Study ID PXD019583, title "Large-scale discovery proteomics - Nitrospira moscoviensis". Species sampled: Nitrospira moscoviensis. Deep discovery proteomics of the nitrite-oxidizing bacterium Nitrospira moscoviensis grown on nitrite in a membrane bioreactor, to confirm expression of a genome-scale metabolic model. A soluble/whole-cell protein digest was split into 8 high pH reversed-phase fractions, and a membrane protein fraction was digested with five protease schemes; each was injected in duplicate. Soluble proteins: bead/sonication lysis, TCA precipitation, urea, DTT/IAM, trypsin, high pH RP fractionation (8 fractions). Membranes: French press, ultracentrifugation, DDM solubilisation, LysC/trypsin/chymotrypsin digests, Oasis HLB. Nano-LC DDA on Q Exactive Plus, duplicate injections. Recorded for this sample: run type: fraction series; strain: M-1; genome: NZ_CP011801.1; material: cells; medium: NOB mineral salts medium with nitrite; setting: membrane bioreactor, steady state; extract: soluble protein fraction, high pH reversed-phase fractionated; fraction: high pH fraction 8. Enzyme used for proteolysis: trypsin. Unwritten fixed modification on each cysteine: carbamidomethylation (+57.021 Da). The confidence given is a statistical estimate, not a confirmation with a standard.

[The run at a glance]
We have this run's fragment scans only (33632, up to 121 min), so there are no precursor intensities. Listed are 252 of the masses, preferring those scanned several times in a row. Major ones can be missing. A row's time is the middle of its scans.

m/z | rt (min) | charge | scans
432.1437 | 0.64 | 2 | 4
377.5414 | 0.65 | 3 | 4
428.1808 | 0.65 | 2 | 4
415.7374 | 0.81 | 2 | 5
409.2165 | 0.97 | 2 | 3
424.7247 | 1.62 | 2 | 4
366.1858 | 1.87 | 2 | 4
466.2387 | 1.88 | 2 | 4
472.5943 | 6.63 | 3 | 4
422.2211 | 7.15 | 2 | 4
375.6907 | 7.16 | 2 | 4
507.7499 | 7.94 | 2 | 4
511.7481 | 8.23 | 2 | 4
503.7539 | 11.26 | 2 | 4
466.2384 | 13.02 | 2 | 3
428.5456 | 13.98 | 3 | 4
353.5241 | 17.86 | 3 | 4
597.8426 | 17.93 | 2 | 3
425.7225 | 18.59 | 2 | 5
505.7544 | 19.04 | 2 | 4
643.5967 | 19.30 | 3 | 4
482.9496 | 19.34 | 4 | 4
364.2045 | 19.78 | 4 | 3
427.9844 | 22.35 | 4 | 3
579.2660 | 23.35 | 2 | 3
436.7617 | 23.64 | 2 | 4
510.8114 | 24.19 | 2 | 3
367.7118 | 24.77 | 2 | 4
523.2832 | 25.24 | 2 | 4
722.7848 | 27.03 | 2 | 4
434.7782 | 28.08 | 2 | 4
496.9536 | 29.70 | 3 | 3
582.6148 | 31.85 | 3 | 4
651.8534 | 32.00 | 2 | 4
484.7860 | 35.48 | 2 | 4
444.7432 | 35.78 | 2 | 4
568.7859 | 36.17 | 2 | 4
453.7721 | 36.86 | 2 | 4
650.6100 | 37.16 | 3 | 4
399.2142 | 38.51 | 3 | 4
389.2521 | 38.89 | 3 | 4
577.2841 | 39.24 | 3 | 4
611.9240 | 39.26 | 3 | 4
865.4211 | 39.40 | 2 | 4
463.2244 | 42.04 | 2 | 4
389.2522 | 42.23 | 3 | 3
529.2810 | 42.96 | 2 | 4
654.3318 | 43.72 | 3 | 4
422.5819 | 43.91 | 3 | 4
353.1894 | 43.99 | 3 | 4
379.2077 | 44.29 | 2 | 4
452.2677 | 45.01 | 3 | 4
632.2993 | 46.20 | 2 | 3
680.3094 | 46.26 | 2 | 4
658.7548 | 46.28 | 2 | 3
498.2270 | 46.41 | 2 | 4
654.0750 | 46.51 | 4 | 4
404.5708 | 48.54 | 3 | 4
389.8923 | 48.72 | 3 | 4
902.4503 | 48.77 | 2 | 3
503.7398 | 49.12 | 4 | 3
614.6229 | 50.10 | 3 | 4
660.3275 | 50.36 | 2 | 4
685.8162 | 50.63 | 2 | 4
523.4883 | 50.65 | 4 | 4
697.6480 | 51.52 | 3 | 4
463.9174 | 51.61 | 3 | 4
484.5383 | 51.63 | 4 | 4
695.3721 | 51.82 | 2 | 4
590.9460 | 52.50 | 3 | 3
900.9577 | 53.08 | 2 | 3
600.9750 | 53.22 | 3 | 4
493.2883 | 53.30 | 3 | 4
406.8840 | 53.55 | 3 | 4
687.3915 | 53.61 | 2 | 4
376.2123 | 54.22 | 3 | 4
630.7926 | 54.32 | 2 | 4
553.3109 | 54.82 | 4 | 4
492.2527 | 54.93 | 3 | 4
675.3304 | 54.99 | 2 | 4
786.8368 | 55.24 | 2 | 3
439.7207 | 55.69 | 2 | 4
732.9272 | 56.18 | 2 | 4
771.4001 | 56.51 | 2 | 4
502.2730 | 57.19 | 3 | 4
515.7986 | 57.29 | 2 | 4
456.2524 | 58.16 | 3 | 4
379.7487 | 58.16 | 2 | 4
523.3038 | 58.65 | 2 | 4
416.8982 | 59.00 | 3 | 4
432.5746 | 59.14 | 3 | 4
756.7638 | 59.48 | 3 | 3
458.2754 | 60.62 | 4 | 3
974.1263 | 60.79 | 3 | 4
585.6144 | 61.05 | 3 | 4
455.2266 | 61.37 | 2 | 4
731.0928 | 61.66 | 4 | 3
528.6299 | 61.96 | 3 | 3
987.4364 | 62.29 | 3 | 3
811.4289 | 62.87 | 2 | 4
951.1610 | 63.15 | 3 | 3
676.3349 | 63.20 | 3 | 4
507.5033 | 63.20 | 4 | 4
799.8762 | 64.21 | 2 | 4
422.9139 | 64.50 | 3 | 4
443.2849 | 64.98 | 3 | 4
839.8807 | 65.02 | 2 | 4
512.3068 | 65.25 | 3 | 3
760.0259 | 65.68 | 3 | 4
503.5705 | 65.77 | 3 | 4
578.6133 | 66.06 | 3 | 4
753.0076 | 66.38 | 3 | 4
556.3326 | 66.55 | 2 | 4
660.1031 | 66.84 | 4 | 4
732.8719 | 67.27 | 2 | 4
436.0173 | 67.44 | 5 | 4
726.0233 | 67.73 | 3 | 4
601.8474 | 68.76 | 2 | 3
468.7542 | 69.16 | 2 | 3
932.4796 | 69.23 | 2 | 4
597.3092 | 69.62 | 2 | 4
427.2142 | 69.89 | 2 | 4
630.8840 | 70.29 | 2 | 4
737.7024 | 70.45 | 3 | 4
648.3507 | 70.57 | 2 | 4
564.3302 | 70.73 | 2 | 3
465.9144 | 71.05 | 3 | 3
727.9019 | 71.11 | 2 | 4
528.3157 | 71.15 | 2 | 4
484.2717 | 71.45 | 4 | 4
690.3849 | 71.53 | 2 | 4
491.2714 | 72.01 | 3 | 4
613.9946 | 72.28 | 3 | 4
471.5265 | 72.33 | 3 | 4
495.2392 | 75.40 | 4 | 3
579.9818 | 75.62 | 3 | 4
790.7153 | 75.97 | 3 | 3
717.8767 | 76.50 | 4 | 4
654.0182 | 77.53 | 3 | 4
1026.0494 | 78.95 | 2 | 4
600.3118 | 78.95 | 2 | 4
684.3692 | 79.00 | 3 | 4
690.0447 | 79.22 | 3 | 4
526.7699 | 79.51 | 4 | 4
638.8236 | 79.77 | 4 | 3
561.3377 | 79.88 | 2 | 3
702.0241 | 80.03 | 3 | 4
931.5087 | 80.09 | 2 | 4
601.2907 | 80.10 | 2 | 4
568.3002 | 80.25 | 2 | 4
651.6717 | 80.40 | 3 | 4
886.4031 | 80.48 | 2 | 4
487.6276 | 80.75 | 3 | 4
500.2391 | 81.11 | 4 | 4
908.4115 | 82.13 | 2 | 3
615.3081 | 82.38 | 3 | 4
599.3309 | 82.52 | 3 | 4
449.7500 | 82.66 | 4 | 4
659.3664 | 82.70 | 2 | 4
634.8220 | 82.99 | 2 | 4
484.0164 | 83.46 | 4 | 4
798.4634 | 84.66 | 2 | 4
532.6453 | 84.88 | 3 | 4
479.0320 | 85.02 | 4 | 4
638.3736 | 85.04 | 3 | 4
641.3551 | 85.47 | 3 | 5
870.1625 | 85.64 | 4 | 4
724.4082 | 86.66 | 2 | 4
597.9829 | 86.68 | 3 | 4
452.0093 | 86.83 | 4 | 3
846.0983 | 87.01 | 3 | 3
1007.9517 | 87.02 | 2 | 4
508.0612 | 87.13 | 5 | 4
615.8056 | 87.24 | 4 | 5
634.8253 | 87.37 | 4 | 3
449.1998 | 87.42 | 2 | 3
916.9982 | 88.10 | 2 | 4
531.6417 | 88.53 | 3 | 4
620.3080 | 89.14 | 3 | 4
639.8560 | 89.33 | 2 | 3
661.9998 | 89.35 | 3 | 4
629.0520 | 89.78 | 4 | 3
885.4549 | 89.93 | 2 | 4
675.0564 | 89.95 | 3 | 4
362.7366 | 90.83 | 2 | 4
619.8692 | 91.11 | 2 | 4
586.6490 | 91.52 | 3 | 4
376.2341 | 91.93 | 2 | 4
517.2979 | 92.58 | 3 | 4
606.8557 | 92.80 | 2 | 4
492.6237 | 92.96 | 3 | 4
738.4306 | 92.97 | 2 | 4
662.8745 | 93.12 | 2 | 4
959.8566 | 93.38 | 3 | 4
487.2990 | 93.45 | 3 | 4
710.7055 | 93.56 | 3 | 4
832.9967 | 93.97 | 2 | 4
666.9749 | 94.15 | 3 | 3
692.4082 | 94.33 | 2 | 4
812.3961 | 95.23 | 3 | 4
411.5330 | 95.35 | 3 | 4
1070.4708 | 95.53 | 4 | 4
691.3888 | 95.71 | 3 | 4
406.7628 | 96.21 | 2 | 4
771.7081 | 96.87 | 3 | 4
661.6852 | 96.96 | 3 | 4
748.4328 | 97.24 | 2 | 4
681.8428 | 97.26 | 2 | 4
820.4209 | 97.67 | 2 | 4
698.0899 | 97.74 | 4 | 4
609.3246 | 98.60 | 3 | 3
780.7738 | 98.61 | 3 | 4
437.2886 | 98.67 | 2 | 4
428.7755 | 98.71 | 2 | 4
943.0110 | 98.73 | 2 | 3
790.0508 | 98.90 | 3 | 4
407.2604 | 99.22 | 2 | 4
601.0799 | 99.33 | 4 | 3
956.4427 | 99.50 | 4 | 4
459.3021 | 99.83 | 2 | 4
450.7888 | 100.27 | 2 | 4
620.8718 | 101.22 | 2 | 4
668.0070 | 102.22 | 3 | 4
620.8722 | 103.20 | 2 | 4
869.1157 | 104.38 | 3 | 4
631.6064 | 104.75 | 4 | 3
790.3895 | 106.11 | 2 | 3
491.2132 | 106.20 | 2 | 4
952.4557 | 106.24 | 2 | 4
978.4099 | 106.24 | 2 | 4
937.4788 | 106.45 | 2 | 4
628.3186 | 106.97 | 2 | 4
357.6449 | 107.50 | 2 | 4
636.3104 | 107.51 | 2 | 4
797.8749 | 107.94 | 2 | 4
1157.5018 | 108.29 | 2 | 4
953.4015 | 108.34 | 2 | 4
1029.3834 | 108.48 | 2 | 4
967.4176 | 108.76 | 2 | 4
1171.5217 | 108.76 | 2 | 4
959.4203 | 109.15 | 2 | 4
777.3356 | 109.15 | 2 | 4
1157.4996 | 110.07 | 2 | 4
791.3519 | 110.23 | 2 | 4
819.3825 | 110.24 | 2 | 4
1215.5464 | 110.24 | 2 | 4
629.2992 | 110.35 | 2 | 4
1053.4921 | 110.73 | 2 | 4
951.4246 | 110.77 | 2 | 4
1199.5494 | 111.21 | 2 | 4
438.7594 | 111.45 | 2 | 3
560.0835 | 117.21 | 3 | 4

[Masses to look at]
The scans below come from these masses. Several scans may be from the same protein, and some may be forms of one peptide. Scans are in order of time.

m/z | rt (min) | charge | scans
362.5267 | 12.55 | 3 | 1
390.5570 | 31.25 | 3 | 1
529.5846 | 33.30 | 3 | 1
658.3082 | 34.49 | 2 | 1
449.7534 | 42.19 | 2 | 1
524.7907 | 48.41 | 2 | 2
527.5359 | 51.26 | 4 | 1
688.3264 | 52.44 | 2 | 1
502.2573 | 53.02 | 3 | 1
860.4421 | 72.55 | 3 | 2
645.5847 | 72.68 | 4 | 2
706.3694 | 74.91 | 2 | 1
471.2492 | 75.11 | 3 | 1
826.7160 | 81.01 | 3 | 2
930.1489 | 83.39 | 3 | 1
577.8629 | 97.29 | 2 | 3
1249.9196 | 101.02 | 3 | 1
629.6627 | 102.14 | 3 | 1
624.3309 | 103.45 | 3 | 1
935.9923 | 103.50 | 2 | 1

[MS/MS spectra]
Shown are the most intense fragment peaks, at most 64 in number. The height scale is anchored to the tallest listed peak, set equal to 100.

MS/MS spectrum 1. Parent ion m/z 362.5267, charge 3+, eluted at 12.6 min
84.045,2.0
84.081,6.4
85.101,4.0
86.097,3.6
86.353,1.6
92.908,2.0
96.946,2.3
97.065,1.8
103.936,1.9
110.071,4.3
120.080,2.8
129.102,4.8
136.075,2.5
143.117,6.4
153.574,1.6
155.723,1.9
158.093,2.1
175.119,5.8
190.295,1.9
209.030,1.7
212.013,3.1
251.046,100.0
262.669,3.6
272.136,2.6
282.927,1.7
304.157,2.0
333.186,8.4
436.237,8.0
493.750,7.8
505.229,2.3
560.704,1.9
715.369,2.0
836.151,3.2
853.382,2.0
Best hit: VDRPLGDTGR (near certain, 99%)
Protein: HEAT repeat domain-containing protein (NITMOv2_4500, A0A0K2GJ22)
What each peak is: 86.097 = L/I immonium, 158.093 = y1-NH3, 175.119 = y1, 333.186 = y3, 436.237 = y8++, 493.750 = y9++, 505.229 = y5, 715.369 = y7

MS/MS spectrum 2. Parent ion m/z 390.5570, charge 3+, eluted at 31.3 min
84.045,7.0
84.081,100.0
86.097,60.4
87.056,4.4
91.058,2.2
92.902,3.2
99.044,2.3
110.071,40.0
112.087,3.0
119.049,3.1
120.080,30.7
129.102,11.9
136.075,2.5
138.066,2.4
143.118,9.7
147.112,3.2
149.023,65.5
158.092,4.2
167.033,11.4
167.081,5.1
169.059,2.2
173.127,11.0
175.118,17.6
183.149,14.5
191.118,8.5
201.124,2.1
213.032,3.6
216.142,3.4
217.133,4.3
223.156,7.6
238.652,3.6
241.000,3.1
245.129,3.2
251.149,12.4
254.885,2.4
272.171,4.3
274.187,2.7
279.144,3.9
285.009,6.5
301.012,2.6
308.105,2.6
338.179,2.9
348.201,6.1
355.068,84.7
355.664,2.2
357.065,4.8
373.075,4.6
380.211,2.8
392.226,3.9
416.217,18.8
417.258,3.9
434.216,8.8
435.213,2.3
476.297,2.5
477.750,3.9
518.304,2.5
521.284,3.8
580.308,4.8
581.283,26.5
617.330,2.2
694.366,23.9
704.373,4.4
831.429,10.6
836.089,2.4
Best hit: KPIHLFCVR (near certain, 99%)
Protein: Uncharacterized protein (NITMOv2_4347, A0A0K2GID2)
What each peak is: 84.081 = K-NH3 immonium, 86.097 = L/I immonium, 110.071 = H immonium, 112.087 = R-NH3 immonium, 120.080 = F immonium, 158.092 = y1-NH3, 175.118 = y1, 238.652 = b4++, 274.187 = y2, 348.201 = internal-PIH, 416.217 = y6++, 434.216 = y3, 476.297 = b4, 521.284 = y8++, 581.283 = y4, 694.366 = y5, 831.429 = y6

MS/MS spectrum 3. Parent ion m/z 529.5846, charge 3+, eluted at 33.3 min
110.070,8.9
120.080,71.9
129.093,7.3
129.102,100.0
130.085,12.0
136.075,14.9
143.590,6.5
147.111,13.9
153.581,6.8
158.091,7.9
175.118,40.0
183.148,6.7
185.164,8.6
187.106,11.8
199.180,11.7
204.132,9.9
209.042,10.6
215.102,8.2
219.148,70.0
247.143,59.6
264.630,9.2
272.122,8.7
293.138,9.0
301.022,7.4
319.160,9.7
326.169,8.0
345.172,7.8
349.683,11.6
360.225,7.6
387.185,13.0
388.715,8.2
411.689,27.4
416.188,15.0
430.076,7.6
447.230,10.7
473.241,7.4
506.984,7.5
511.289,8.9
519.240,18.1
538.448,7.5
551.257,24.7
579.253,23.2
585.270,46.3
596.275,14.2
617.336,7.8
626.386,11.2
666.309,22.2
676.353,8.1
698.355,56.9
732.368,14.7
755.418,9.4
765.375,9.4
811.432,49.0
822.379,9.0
Best hit: DRGSYKDVFDQEK (near certain, 99%)
Protein: Uncharacterized protein (NITMOv2_4347, A0A0K2GID2)
What each peak is: 120.080 = F immonium, 129.102 = y1-H2O, 130.085 = y1-NH3, 136.075 = Y immonium, 147.111 = y1, 345.172 = b6-H2O++, 387.185 = y3-NH3, 411.689 = b7++, 416.188 = b4, 519.240 = y4, 551.257 = a5, 579.253 = b5, 666.309 = y5, 765.375 = y6, 822.379 = b7

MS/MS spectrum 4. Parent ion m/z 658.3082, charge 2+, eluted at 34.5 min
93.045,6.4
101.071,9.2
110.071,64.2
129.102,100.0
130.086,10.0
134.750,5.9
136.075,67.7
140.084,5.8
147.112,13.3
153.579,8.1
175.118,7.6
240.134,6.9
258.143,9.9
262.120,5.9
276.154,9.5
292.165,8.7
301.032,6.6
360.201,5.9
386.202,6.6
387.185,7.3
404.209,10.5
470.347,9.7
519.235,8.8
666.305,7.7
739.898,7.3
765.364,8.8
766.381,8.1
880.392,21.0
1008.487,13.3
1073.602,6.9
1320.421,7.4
Against scan 3, the neutral mass is about 271.13 Da lighter. The peaks in common include that scan's y1, y4, y5 and y6.
Best hit: GSYKDVFDQEK (near certain, 99%)
Protein: Uncharacterized protein (NITMOv2_4347, A0A0K2GID2)
What each peak is: 101.071 = Q immonium, 129.102 = y1-H2O, 130.086 = y1-NH3, 136.075 = Y immonium, 147.112 = y1, 258.143 = y2-H2O, 276.154 = y2, 292.165 = internal-YK, 386.202 = y3-H2O, 387.185 = y3-NH3, 404.209 = y3, 519.235 = y4, 666.305 = y5, 765.364 = y6, 880.392 = y7, 1008.487 = y8

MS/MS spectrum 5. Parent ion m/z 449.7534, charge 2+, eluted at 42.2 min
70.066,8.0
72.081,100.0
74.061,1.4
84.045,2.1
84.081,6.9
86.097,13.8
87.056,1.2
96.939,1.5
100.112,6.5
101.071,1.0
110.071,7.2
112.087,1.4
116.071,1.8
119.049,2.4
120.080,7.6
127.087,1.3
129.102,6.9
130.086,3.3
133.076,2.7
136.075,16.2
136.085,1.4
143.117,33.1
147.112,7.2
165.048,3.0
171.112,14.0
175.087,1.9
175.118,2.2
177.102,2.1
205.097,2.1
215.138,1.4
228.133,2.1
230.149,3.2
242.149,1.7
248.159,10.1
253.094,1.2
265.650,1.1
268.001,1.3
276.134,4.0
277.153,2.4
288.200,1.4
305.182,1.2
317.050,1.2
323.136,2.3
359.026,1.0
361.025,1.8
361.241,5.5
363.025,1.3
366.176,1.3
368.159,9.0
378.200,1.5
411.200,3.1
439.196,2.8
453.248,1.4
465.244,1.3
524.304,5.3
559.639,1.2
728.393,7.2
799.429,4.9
Best hit: VAGFYLTK (near certain, 99%)
Protein: GDP-mannose 4,6-dehydratase (MUR, A0A0K2GG12)
What each peak is: 72.081 = V immonium, 74.061 = T immonium, 84.081 = K-NH3 immonium, 86.097 = L/I immonium, 120.080 = F immonium, 129.102 = y1-H2O, 130.086 = y1-NH3, 136.075 = Y immonium, 143.117 = a2, 147.112 = y1, 171.112 = b2, 177.102 = internal-GF-CO, 205.097 = internal-GF, 215.138 = internal-LT, 228.133 = b3, 230.149 = y2-H2O, 248.159 = y2, 276.134 = internal-AGF, 277.153 = internal-YL, 361.241 = y3, 368.159 = internal-GFY, 378.200 = internal-YLT, 439.196 = internal-AGFY, 524.304 = y4, 728.393 = y6, 799.429 = y7

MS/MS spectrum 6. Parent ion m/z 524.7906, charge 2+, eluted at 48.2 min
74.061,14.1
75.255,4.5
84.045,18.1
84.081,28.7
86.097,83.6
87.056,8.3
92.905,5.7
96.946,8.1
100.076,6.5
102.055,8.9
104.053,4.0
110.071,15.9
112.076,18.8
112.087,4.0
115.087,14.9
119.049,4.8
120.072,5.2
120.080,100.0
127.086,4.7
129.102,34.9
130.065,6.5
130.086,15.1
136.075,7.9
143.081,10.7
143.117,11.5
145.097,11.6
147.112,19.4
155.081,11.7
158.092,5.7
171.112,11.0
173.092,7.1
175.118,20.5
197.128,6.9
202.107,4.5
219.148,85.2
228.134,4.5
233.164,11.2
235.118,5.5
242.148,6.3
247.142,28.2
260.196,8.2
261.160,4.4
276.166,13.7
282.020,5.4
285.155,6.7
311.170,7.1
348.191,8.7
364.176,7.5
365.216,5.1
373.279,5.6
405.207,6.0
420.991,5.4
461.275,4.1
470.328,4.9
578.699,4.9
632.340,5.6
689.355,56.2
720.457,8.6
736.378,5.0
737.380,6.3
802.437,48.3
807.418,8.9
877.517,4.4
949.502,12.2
Best hit: VFLGNLETR (near certain, 99%)
Protein: GDP-mannose 4,6-dehydratase (MUR, A0A0K2GG12)
What each peak is: 74.061 = T immonium, 84.045 = E-H2O immonium, 86.097 = L/I immonium, 87.056 = N immonium, 102.055 = E immonium, 112.087 = R-NH3 immonium, 120.080 = F immonium, 143.117 = internal-LG-CO, 158.092 = y1-NH3, 171.112 = internal-LG, 175.118 = y1, 219.148 = a2, 228.134 = internal-NL, 233.164 = internal-FL-CO, 247.142 = b2, 261.160 = internal-FL, 276.166 = y2, 285.155 = internal-LGN, 405.207 = y3, 632.340 = y5, 689.355 = y6, 802.437 = y7, 949.502 = y8

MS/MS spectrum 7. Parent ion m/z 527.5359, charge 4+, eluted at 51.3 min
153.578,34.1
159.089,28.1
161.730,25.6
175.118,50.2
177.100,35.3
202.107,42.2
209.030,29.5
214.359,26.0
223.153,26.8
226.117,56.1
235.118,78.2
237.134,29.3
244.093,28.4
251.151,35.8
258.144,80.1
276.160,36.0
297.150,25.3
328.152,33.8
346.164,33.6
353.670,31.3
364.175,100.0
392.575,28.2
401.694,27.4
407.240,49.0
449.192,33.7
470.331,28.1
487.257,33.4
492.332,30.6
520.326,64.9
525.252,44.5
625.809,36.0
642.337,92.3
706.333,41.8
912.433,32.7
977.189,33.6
Best hit: HLVGLPQLTVHHVDVADEK (very likely, 90%)
Protein: GDP-mannose 4,6-dehydratase (MUR, A0A0K2GG12)
What each peak is: 223.153 = a2, 251.151 = b2, 258.144 = y2-H2O, 276.160 = y2, 407.240 = b4, 492.332 = a5, 520.326 = b5, 525.252 = y9++, 912.433 = y8

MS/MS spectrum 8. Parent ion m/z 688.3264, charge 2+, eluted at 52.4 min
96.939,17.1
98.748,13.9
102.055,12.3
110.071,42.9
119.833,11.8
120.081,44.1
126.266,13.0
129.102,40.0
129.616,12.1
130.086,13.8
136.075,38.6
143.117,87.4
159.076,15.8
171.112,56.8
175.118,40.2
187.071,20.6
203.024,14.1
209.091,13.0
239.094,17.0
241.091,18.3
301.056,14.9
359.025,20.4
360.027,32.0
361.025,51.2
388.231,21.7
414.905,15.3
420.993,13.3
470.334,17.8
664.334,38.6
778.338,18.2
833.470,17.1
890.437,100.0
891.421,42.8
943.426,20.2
Best hit: GIADEPEFEVNR (very likely, 90%)
Protein: Uncharacterized protein (NITMOv2_2517, A0A0K2GDA5)
What each peak is: 102.055 = E immonium, 120.081 = F immonium, 143.117 = a2, 159.076 = internal-AD-CO, 171.112 = b2, 175.118 = y1, 187.071 = internal-AD, 388.231 = y3, 664.334 = y5, 890.437 = y7

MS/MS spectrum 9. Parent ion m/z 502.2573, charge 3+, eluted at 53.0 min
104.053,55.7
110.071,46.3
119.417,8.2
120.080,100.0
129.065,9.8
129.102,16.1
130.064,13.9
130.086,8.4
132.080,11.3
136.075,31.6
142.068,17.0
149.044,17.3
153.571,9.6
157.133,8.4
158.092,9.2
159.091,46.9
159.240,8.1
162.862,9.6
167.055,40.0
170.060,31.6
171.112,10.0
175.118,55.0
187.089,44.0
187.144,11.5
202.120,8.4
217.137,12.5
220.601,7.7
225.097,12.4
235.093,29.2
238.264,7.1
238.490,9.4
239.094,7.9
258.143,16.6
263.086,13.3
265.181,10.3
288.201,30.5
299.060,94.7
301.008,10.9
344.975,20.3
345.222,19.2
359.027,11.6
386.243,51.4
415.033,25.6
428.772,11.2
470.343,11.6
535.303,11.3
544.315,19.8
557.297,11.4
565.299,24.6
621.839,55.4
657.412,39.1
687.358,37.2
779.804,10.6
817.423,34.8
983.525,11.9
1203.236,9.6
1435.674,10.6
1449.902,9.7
Best hit: MMIENDLEVVRR (near certain, 99%)
Protein: GDP-mannose 4,6-dehydratase (MUR, A0A0K2GG12)
What each peak is: 104.053 = M immonium, 158.092 = y1-NH3, 175.118 = y1, 235.093 = a2, 263.086 = b2, 265.181 = y4++, 386.243 = y6++, 565.299 = y9++, 621.839 = y10++, 687.358 = y11++, 983.525 = y8-NH3

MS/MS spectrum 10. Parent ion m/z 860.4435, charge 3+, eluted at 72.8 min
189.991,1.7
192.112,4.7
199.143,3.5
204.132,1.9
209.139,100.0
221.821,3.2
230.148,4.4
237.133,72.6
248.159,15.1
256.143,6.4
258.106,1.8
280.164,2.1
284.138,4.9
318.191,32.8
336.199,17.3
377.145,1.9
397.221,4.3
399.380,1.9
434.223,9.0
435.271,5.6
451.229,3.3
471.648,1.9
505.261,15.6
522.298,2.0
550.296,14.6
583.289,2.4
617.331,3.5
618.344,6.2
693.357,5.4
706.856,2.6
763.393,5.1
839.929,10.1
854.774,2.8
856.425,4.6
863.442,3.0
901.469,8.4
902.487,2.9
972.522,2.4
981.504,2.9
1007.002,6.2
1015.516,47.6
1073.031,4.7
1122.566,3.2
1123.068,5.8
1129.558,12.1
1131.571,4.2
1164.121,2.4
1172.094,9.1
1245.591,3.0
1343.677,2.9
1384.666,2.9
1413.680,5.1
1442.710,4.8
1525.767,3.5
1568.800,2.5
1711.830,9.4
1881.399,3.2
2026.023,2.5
Best hit: HVVVDPSLYRPAETNPWLADATK (near certain, 99%)
Protein: GDP-mannose 4,6-dehydratase (MUR, A0A0K2GG12)
What each peak is: 199.143 = internal-VV, 209.139 = a2, 230.148 = y2-H2O, 237.133 = b2, 248.159 = y2, 256.143 = internal-PW-CO, 258.106 = internal-ADA, 284.138 = internal-PW, 318.191 = b3-H2O, 336.199 = b3, 397.221 = internal-PWL, 434.223 = y4, 435.271 = b4, 505.261 = y5, 522.298 = a5, 550.296 = b5, 583.289 = internal-PWLAD, 618.344 = y6, 839.929 = b15++, 854.774 = prec-NH3+++, 901.469 = y8, 981.504 = b17++, 1007.002 = y18-NH3++, 1015.516 = y9, 1073.031 = y19++, 1122.566 = y20++, 1123.068 = y20++ M+1, 1172.094 = y21++, 1413.680 = y13

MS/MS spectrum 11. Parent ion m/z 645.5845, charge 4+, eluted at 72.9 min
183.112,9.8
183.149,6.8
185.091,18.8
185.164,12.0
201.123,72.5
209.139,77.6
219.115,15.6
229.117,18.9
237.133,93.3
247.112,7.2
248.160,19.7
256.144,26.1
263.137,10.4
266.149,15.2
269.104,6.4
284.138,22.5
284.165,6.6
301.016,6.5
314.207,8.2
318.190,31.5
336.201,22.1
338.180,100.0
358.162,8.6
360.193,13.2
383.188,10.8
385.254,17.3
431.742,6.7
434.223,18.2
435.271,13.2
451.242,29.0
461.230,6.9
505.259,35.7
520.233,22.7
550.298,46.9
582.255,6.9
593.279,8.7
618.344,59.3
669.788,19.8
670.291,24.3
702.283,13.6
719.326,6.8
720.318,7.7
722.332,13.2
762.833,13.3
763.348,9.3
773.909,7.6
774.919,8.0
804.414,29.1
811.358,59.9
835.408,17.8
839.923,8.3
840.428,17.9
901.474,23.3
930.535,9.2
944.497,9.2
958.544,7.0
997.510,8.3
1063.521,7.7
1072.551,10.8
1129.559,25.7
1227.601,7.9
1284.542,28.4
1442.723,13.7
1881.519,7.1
The same neutral mass as scan 10, at another charge and at about the same time. The peaks in common include scan 10's b4, b5, b15++, y2, y4, y5, y6 and y8.
Best hit: HVVVDPSLYRPAETNPWLADATK (very likely, 90%)
Protein: GDP-mannose 4,6-dehydratase (MUR, A0A0K2GG12)
What each peak is: 183.112 = internal-SL-H2O, 185.091 = internal-PS, 201.123 = internal-SL, 209.139 = a2, 237.133 = b2, 248.160 = y2, 256.144 = internal-PW-CO, 284.138 = internal-PW, 318.190 = b3-H2O, 336.201 = b3, 434.223 = y4, 435.271 = b4, 451.242 = y8++, 505.259 = y5, 550.298 = b5, 618.344 = y6, 839.923 = b15++, 901.474 = y8, 997.510 = y9-H2O, 1227.601 = y11-H2O

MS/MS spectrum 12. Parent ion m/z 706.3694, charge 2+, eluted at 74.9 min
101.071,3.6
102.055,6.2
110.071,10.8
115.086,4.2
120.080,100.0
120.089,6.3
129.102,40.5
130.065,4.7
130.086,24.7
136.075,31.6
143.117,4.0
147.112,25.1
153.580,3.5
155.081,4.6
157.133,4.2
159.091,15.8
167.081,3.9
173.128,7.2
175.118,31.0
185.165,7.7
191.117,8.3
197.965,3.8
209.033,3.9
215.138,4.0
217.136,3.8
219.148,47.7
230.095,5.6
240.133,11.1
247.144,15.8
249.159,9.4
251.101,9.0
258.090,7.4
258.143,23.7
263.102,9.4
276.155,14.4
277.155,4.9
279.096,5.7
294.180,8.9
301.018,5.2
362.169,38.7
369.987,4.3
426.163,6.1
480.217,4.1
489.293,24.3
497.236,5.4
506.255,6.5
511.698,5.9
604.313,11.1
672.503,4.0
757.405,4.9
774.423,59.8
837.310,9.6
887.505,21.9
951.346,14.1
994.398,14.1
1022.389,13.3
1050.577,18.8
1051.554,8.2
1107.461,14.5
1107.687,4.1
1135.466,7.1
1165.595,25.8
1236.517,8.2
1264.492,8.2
Best hit: VFDYLGLDWKR (near certain, 99%)
Protein: GDP-mannose 4,6-dehydratase (MUR, A0A0K2GG12)
What each peak is: 120.080 = F immonium, 136.075 = Y immonium, 159.091 = W immonium, 175.118 = y1, 219.148 = a2, 247.144 = b2, 249.159 = internal-YL-CO, 251.101 = internal-DY-CO, 263.102 = internal-FD, 277.155 = internal-YL, 279.096 = internal-DY, 362.169 = b3, 426.163 = internal-FDY, 489.293 = y3, 604.313 = y4, 774.423 = y6, 887.505 = y7, 1050.577 = y8, 1165.595 = y9

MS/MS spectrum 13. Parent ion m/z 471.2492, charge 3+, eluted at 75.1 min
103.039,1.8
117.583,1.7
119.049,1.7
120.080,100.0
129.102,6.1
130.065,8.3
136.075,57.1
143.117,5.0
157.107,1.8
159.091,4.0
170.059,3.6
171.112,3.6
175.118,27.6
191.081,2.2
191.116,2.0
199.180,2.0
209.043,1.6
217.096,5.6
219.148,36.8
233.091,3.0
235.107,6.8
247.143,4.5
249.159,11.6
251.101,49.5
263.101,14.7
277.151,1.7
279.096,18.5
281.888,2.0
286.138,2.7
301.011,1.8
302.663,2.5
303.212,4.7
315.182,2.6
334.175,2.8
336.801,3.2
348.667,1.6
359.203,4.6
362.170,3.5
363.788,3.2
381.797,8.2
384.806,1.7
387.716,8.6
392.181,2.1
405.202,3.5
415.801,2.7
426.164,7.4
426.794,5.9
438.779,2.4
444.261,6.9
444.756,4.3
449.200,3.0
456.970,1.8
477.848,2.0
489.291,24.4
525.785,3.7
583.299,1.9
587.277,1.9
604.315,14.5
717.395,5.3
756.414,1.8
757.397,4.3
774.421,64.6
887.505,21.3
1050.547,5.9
The same neutral mass as scan 12, at another charge and at about the same time. The peaks in common include that scan's b2, b3, y1, y3, y4, y6 and y7.
Best hit: VFDYLGLDWKR (near certain, 99%)
Protein: GDP-mannose 4,6-dehydratase (MUR, A0A0K2GG12)
What each peak is: 120.080 = F immonium, 136.075 = Y immonium, 143.117 = internal-LG-CO, 157.107 = y1-H2O, 159.091 = W immonium, 171.112 = internal-LG, 175.118 = y1, 219.148 = a2, 235.107 = internal-FD-CO, 247.143 = b2, 249.159 = internal-YL-CO, 251.101 = internal-DY-CO, 263.101 = internal-FD, 277.151 = internal-YL, 279.096 = internal-DY, 286.138 = internal-GLD, 302.663 = y4++, 303.212 = y2, 315.182 = internal-WK, 334.175 = a3, 359.203 = y5++, 362.170 = b3, 387.716 = y6++, 392.181 = internal-DYL, 426.164 = internal-FDY, 444.261 = y7++, 449.200 = internal-DYLG, 489.291 = y3, 525.785 = y8++, 583.299 = y9++, 604.315 = y4, 717.395 = y5, 756.414 = y6-H2O, 757.397 = y6-NH3, 774.421 = y6, 887.505 = y7

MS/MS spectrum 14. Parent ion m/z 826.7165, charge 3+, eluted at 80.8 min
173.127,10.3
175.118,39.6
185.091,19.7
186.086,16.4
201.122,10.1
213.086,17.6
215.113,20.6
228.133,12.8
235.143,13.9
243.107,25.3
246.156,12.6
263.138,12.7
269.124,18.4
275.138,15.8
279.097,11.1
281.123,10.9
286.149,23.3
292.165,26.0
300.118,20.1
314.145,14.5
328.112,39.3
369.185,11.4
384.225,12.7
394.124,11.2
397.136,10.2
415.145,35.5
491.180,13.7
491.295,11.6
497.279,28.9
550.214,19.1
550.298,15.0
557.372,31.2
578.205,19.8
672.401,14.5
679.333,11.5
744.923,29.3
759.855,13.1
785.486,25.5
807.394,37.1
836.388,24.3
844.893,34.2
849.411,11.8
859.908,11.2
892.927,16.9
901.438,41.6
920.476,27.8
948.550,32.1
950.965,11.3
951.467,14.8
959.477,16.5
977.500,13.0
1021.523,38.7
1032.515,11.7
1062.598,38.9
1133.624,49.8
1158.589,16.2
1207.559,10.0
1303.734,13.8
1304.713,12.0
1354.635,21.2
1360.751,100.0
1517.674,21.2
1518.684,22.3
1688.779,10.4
Best hit: SPDDYVIGTEENHTIQEFVER (near certain, 99%)
Protein: GDP-mannose 4,6-dehydratase (MUR, A0A0K2GG12)
What each peak is: 175.118 = y1, 185.091 = b2, 286.149 = y2-H2O, 300.118 = b3, 328.112 = internal-PDD, 394.124 = internal-DDY, 397.136 = b4-H2O, 415.145 = b4, 550.214 = a5, 550.298 = y4, 578.205 = b5, 679.333 = y5, 807.394 = y6, 836.388 = b15++, 844.893 = y14++, 892.927 = y15-NH3++, 901.438 = y15++, 920.476 = y7, 950.965 = y16++, 951.467 = y16++ M+1, 1021.523 = y8, 1032.515 = y17++, 1158.589 = y9, 1688.779 = y14
Looks chimeric with: AGGGAMNSLTVYFDDKTNMDQLK (3+, m/z 826.05): 186.086 = b3, 243.107 = b4, 314.145 = b5, 849.411 = y7, 977.500 = y8, 1207.559 = y10

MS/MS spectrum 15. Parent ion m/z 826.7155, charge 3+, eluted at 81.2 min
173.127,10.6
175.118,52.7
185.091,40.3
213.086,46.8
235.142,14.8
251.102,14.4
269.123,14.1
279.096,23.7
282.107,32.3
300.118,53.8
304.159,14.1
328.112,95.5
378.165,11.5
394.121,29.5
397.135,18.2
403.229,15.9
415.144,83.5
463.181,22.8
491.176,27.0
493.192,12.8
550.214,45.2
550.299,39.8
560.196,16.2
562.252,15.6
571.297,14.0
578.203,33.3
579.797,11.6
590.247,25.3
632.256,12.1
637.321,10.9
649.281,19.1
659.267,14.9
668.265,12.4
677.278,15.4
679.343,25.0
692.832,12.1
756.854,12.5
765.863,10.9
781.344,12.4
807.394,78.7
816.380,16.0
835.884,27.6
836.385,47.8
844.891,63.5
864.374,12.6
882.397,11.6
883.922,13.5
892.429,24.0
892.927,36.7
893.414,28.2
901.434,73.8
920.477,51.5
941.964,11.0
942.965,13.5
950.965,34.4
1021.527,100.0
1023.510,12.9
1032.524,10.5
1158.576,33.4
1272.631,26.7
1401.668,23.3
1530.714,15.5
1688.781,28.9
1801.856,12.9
Same precursor as scan 14 and at about the same time. The peaks in common include scan 14's y6, y7, y8, y9, y14, y14++, y15++ and y16++.
Best hit: SPDDYVIGTEENHTIQEFVER (near certain, 99%)
Protein: GDP-mannose 4,6-dehydratase (MUR, A0A0K2GG12)
What each peak is: 175.118 = y1, 185.091 = b2, 213.086 = internal-PD, 251.102 = internal-DY-CO, 279.096 = internal-DY, 282.107 = b3-H2O, 300.118 = b3, 304.159 = y2, 328.112 = internal-PDD, 378.165 = internal-DYV, 394.121 = internal-DDY, 397.135 = b4-H2O, 403.229 = y3, 415.144 = b4, 491.176 = internal-PDDY, 493.192 = internal-DDYV, 550.214 = a5, 550.299 = y4, 560.196 = b5-H2O, 578.203 = b5, 579.797 = y9++, 590.247 = internal-PDDYV, 649.281 = a6, 659.267 = b6-H2O, 677.278 = b6, 679.343 = y5, 692.832 = y11-NH3++, 756.854 = y12-H2O++, 765.863 = y12++, 807.394 = y6, 816.380 = y13++, 835.884 = y14-H2O++, 836.385 = b15++, 844.891 = y14++, 892.429 = y15-H2O++, 892.927 = y15-NH3++, 901.434 = y15++, 920.477 = y7, 941.964 = y16-H2O++, 950.965 = y16++, 1021.527 = y8, 1023.510 = y17-H2O++, 1158.576 = y9, 1272.631 = y10, 1401.668 = y11, 1530.714 = y12, 1688.781 = y14, 1801.856 = y15

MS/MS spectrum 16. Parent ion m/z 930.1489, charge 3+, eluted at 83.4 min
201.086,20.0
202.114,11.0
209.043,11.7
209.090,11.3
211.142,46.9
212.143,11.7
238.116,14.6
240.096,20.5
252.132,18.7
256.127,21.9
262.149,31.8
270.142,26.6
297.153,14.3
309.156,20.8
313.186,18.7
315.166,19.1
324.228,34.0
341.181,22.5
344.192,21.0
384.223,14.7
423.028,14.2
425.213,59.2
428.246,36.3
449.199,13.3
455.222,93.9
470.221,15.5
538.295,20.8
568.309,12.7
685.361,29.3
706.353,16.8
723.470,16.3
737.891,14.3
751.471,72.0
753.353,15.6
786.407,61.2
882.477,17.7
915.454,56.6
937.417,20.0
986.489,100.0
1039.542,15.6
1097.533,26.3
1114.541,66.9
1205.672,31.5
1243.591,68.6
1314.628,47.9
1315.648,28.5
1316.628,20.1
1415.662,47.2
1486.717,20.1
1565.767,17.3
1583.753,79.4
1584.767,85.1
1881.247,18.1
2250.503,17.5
Best hit: GKELPILPASAQPATAEQAETFIYSR (near certain, 99%)
Protein: Uncharacterized protein (NITMOv2_4347, A0A0K2GID2)
What each peak is: 201.086 = internal-AE, 211.142 = internal-LP, 238.116 = internal-PAS-H2O, 252.132 = internal-PAT-H2O, 256.127 = internal-PAS, 262.149 = y2, 270.142 = internal-PAT, 297.153 = b3-H2O, 315.166 = b3, 324.228 = internal-LPI, 341.181 = internal-PATA, 425.213 = y3, 428.246 = b4, 449.199 = internal-AETF, 455.222 = internal-PASAQ, 470.221 = internal-PATAE, 538.295 = y4, 685.361 = y5, 723.470 = a7, 751.471 = b7, 786.407 = y6, 915.454 = y7, 986.489 = y8, 1097.533 = y9-NH3, 1114.541 = y9, 1205.672 = b12, 1243.591 = y10, 1314.628 = y11, 1415.662 = y12, 1486.717 = y13, 1565.767 = y14-H2O, 1583.753 = y14, 1584.767 = y14 M+1

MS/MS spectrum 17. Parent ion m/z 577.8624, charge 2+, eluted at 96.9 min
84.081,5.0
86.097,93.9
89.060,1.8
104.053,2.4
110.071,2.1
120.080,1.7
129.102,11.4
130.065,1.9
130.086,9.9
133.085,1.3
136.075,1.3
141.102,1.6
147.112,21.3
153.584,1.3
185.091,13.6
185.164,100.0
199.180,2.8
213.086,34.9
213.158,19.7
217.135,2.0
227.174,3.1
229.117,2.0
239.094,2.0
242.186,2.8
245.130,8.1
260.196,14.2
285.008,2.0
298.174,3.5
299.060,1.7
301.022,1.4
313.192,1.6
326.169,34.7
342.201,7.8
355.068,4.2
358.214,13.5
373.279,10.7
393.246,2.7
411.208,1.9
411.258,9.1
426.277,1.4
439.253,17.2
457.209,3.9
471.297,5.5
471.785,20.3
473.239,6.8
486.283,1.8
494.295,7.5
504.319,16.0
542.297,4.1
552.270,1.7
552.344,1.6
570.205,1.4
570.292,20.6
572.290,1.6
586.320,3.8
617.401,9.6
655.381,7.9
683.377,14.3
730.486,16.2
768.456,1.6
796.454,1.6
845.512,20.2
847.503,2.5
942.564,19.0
Best hit: VIPDLIMLLK (near certain, 99%)
Protein: HEAT repeat domain-containing protein (NITMOv2_4500, A0A0K2GJ22)
What each peak is: 84.081 = K-NH3 immonium, 86.097 = L/I immonium, 104.053 = M immonium, 129.102 = y1-H2O, 130.086 = y1-NH3, 147.112 = y1, 185.091 = internal-PD-CO, 185.164 = a2, 199.180 = internal-LI-CO, 213.086 = internal-PD, 213.158 = b2, 217.135 = internal-IM-CO, 227.174 = internal-LI, 229.117 = internal-DL, 242.186 = y2-H2O, 245.130 = internal-IM, 260.196 = y2, 326.169 = internal-IPD, 342.201 = internal-DLI, 358.214 = internal-LIM, 373.279 = y3, 439.253 = internal-IPDL, 471.297 = internal-LIML, 471.785 = y8++, 473.239 = internal-DLIM, 504.319 = y4, 570.292 = internal-PDLIM, 617.401 = y5, 683.377 = internal-PDLIML, 730.486 = y6, 845.512 = y7, 942.564 = y8

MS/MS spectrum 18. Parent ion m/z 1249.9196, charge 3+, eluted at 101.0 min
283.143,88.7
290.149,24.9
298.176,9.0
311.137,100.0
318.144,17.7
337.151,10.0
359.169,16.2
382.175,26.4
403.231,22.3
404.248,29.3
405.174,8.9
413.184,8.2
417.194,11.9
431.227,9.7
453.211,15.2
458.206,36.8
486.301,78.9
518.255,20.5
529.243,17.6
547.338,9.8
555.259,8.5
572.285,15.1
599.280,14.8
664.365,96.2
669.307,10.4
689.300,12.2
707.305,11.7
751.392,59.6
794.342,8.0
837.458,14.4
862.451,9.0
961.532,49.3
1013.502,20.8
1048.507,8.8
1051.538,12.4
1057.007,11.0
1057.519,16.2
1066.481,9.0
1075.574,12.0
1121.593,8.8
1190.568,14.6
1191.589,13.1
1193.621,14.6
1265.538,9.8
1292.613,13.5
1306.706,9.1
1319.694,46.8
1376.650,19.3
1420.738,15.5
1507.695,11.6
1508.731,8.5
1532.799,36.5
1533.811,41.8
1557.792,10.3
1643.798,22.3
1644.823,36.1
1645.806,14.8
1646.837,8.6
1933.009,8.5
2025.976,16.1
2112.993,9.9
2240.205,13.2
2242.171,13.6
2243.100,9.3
Best hit: FYFAASSELFGDAVESPQNEHTPFNPISPYGISK isolated at M+1 (very likely, 90%)
Protein: GDP-mannose 4,6-dehydratase (MUR, A0A0K2GG12)
What each peak is: 283.143 = a2, 290.149 = internal-FAA, 298.176 = internal-PIS, 311.137 = b2, 318.144 = internal-PYG, 359.169 = internal-PFN, 382.175 = internal-YFA, 404.248 = y4, 405.174 = internal-SPYG, 417.194 = internal-SSEL, 431.227 = internal-PYGI, 453.211 = internal-YFAA, 458.206 = b3, 518.255 = internal-PYGIS, 529.243 = b4, 664.365 = y6, 669.307 = b6-H2O, 707.305 = internal-PQNEHT, 751.392 = y7, 961.532 = y9, 1013.502 = y18++, 1048.507 = y19-NH3++, 1057.007 = y19++, 1075.574 = y10, 1292.613 = y24++, 1319.694 = y12, 1420.738 = y13, 1557.792 = y14, 2025.976 = y18

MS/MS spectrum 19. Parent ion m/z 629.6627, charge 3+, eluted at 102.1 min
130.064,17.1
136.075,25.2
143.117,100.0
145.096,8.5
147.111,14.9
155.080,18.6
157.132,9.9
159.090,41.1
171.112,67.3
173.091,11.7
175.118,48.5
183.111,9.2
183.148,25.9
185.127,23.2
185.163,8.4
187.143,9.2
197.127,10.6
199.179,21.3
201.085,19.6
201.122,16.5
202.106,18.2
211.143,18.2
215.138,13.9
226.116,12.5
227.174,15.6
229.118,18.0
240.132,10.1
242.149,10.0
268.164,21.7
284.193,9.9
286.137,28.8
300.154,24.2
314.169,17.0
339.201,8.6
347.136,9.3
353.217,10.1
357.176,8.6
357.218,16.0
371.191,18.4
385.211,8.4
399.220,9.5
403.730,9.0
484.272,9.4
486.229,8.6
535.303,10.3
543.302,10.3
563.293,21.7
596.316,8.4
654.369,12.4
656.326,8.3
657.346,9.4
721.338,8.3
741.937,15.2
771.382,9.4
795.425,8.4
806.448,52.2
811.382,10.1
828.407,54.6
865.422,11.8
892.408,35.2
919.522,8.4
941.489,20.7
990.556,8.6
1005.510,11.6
Best hit: AVEALIDGLLGNNWM[+15.9949]VR (near certain, 99%)
Protein: HEAT repeat domain-containing protein (NITMOv2_4496, A0A0K2GIV2)
What each peak is: 143.117 = a2, 159.090 = W immonium, 171.112 = b2, 175.118 = y1, 284.193 = internal-GLL, 286.137 = internal-IDG, 300.154 = b3, 314.169 = internal-EAL, 371.191 = b4, 399.220 = internal-LIDG, 484.272 = b5, 543.302 = y4-CH4SO, 657.346 = y5-CH4SO, 721.338 = y5, 771.382 = y6-CH4SO, 828.407 = y7-CH4SO, 892.408 = y7, 941.489 = y8-CH4SO

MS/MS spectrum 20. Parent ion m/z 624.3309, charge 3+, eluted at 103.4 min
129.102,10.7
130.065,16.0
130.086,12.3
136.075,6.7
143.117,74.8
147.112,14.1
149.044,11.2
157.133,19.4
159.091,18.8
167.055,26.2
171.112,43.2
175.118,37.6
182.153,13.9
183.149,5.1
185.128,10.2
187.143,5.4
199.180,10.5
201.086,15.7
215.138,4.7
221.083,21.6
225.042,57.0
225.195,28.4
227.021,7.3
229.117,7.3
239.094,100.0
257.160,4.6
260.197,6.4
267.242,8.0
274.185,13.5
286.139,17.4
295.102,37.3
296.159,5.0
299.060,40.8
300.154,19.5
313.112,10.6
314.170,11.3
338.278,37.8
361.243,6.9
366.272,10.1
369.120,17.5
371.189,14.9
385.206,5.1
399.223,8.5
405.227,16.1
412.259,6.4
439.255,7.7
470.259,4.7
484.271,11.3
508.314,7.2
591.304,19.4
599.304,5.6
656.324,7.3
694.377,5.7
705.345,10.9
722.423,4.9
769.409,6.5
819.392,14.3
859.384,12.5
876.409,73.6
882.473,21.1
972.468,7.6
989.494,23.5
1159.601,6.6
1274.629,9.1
Compared with scan 19, this peptide measures about 16.00 Da lighter. The peaks in common include scan 19's b2, b3, b4, b5 and y1. Shifted by that mass: that scan's y5 to 705.345, y7 to 876.409.
Best hit: AVEALIDGLLGNNWMVR (near certain, 99%)
Protein: HEAT repeat domain-containing protein (NITMOv2_4496, A0A0K2GIV2)
What each peak is: 143.117 = a2, 159.091 = W immonium, 171.112 = b2, 175.118 = y1, 257.160 = y2-NH3, 274.185 = y2, 286.139 = internal-IDG, 296.159 = y4++, 300.154 = b3, 314.170 = internal-EAL, 371.189 = b4, 399.223 = internal-LIDG, 405.227 = y3, 484.271 = b5, 591.304 = y4, 694.377 = b7-H2O, 705.345 = y5, 769.409 = b8, 819.392 = y6, 859.384 = y7-NH3, 876.409 = y7, 972.468 = y8-NH3, 989.494 = y8, 1159.601 = y10, 1274.629 = y11

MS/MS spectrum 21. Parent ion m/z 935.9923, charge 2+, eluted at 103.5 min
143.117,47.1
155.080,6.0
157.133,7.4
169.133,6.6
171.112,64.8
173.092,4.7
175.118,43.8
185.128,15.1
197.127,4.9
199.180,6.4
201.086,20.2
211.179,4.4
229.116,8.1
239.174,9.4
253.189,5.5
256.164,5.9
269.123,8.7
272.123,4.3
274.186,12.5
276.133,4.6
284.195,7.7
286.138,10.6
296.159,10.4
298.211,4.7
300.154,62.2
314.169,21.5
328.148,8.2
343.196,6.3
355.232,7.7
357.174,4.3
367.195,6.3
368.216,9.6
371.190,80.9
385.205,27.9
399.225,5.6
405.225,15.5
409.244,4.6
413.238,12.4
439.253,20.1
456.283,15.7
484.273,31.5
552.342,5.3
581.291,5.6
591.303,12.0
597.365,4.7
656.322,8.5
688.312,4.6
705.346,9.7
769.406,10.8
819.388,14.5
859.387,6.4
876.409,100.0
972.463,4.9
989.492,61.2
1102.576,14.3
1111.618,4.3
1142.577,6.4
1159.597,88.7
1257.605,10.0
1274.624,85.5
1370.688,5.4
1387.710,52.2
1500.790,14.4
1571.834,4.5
The same neutral mass as scan 20, in a different charge state and at about the same time. The peaks in common include scan 20's y3, y4, y5, y6, y7, y8, y10 and y11.
Best hit: AVEALIDGLLGNNWMVR (near certain, 99%)
Protein: HEAT repeat domain-containing protein (NITMOv2_4496, A0A0K2GIV2)
What each peak is: 143.117 = a2, 157.133 = internal-AL-CO, 171.112 = b2, 173.092 = internal-EA-CO, 175.118 = y1, 185.128 = internal-AL, 201.086 = internal-EA, 229.116 = internal-VE, 274.186 = y2, 284.195 = internal-GLL, 286.138 = internal-IDG, 296.159 = internal-EAL-H2O, 298.211 = internal-ALI, 300.154 = b3, 314.169 = internal-EAL, 343.196 = a4, 371.190 = b4, 399.225 = internal-LIDG, 405.225 = y3, 413.238 = internal-VEAL, 484.273 = b5, 591.303 = y4, 705.346 = y5, 769.406 = b8, 819.388 = y6, 859.387 = y7-NH3, 876.409 = y7, 972.463 = y8-NH3, 989.492 = y8, 1102.576 = y9, 1142.577 = y10-NH3, 1159.597 = y10, 1257.605 = y11-NH3, 1274.624 = y11, 1370.688 = y12-NH3, 1387.710 = y12, 1500.790 = y13, 1571.834 = y14

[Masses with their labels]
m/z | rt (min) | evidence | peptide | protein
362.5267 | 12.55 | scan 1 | VDRPLGDTGR | HEAT repeat domain-containing protein (A0A0K2GJ22)
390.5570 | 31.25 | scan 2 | KPIHLFCVR | Uncharacterized protein (A0A0K2GID2)
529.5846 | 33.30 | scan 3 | DRGSYKDVFDQEK | Uncharacterized protein (A0A0K2GID2)
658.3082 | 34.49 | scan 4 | GSYKDVFDQEK | Uncharacterized protein (A0A0K2GID2)
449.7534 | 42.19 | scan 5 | VAGFYLTK | MUR
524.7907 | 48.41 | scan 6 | VFLGNLETR | MUR
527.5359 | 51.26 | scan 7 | HLVGLPQLTVHHVDVADEK | MUR
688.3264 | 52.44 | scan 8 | GIADEPEFEVNR | Uncharacterized protein (A0A0K2GDA5)
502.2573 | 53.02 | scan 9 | MMIENDLEVVRR | MUR
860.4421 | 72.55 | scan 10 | HVVVDPSLYRPAETNPWLADATK | MUR
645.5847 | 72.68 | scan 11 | HVVVDPSLYRPAETNPWLADATK | MUR
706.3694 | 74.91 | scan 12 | VFDYLGLDWKR | MUR
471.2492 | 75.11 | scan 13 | VFDYLGLDWKR | MUR
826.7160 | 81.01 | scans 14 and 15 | SPDDYVIGTEENHTIQEFVER | MUR
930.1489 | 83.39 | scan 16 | GKELPILPASAQPATAEQAETFIYSR | Uncharacterized protein (A0A0K2GID2)
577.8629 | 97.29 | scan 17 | VIPDLIMLLK | HEAT repeat domain-containing protein (A0A0K2GJ22)
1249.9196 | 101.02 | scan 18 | FYFAASSELFGDAVESPQNEHTPFNPISPYGISK isolated at M+1 | MUR
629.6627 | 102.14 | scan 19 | AVEALIDGLLGNNWM[+15.9949]VR | HEAT repeat domain-containing protein (A0A0K2GIV2)
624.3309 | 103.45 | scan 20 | AVEALIDGLLGNNWMVR | HEAT repeat domain-containing protein (A0A0K2GIV2)
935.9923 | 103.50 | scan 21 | AVEALIDGLLGNNWMVR | HEAT repeat domain-containing protein (A0A0K2GIV2)

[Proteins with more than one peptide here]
- Scans 1 and 17: 2 peptides of HEAT repeat domain-containing protein (NITMOv2_4500, A0A0K2GJ22). These scans cover residues 337-346 and 434-443 of its 454 residues.
- Scans 2, 3, 4 and 16: 4 peptides of Uncharacterized protein (NITMOv2_4347, A0A0K2GID2). These scans cover residues 2-27 and 80-101 of its 186 residues.
- Scans 5, 6, 7, 9, 10, 11, 12, 13, 14, 15 and 18: 8 peptides of GDP-mannose 4,6-dehydratase (MUR, A0A0K2GG12). These scans cover residues 54-72, 129-170, 217-225, 246-300 and 319-330 of its 342 residues.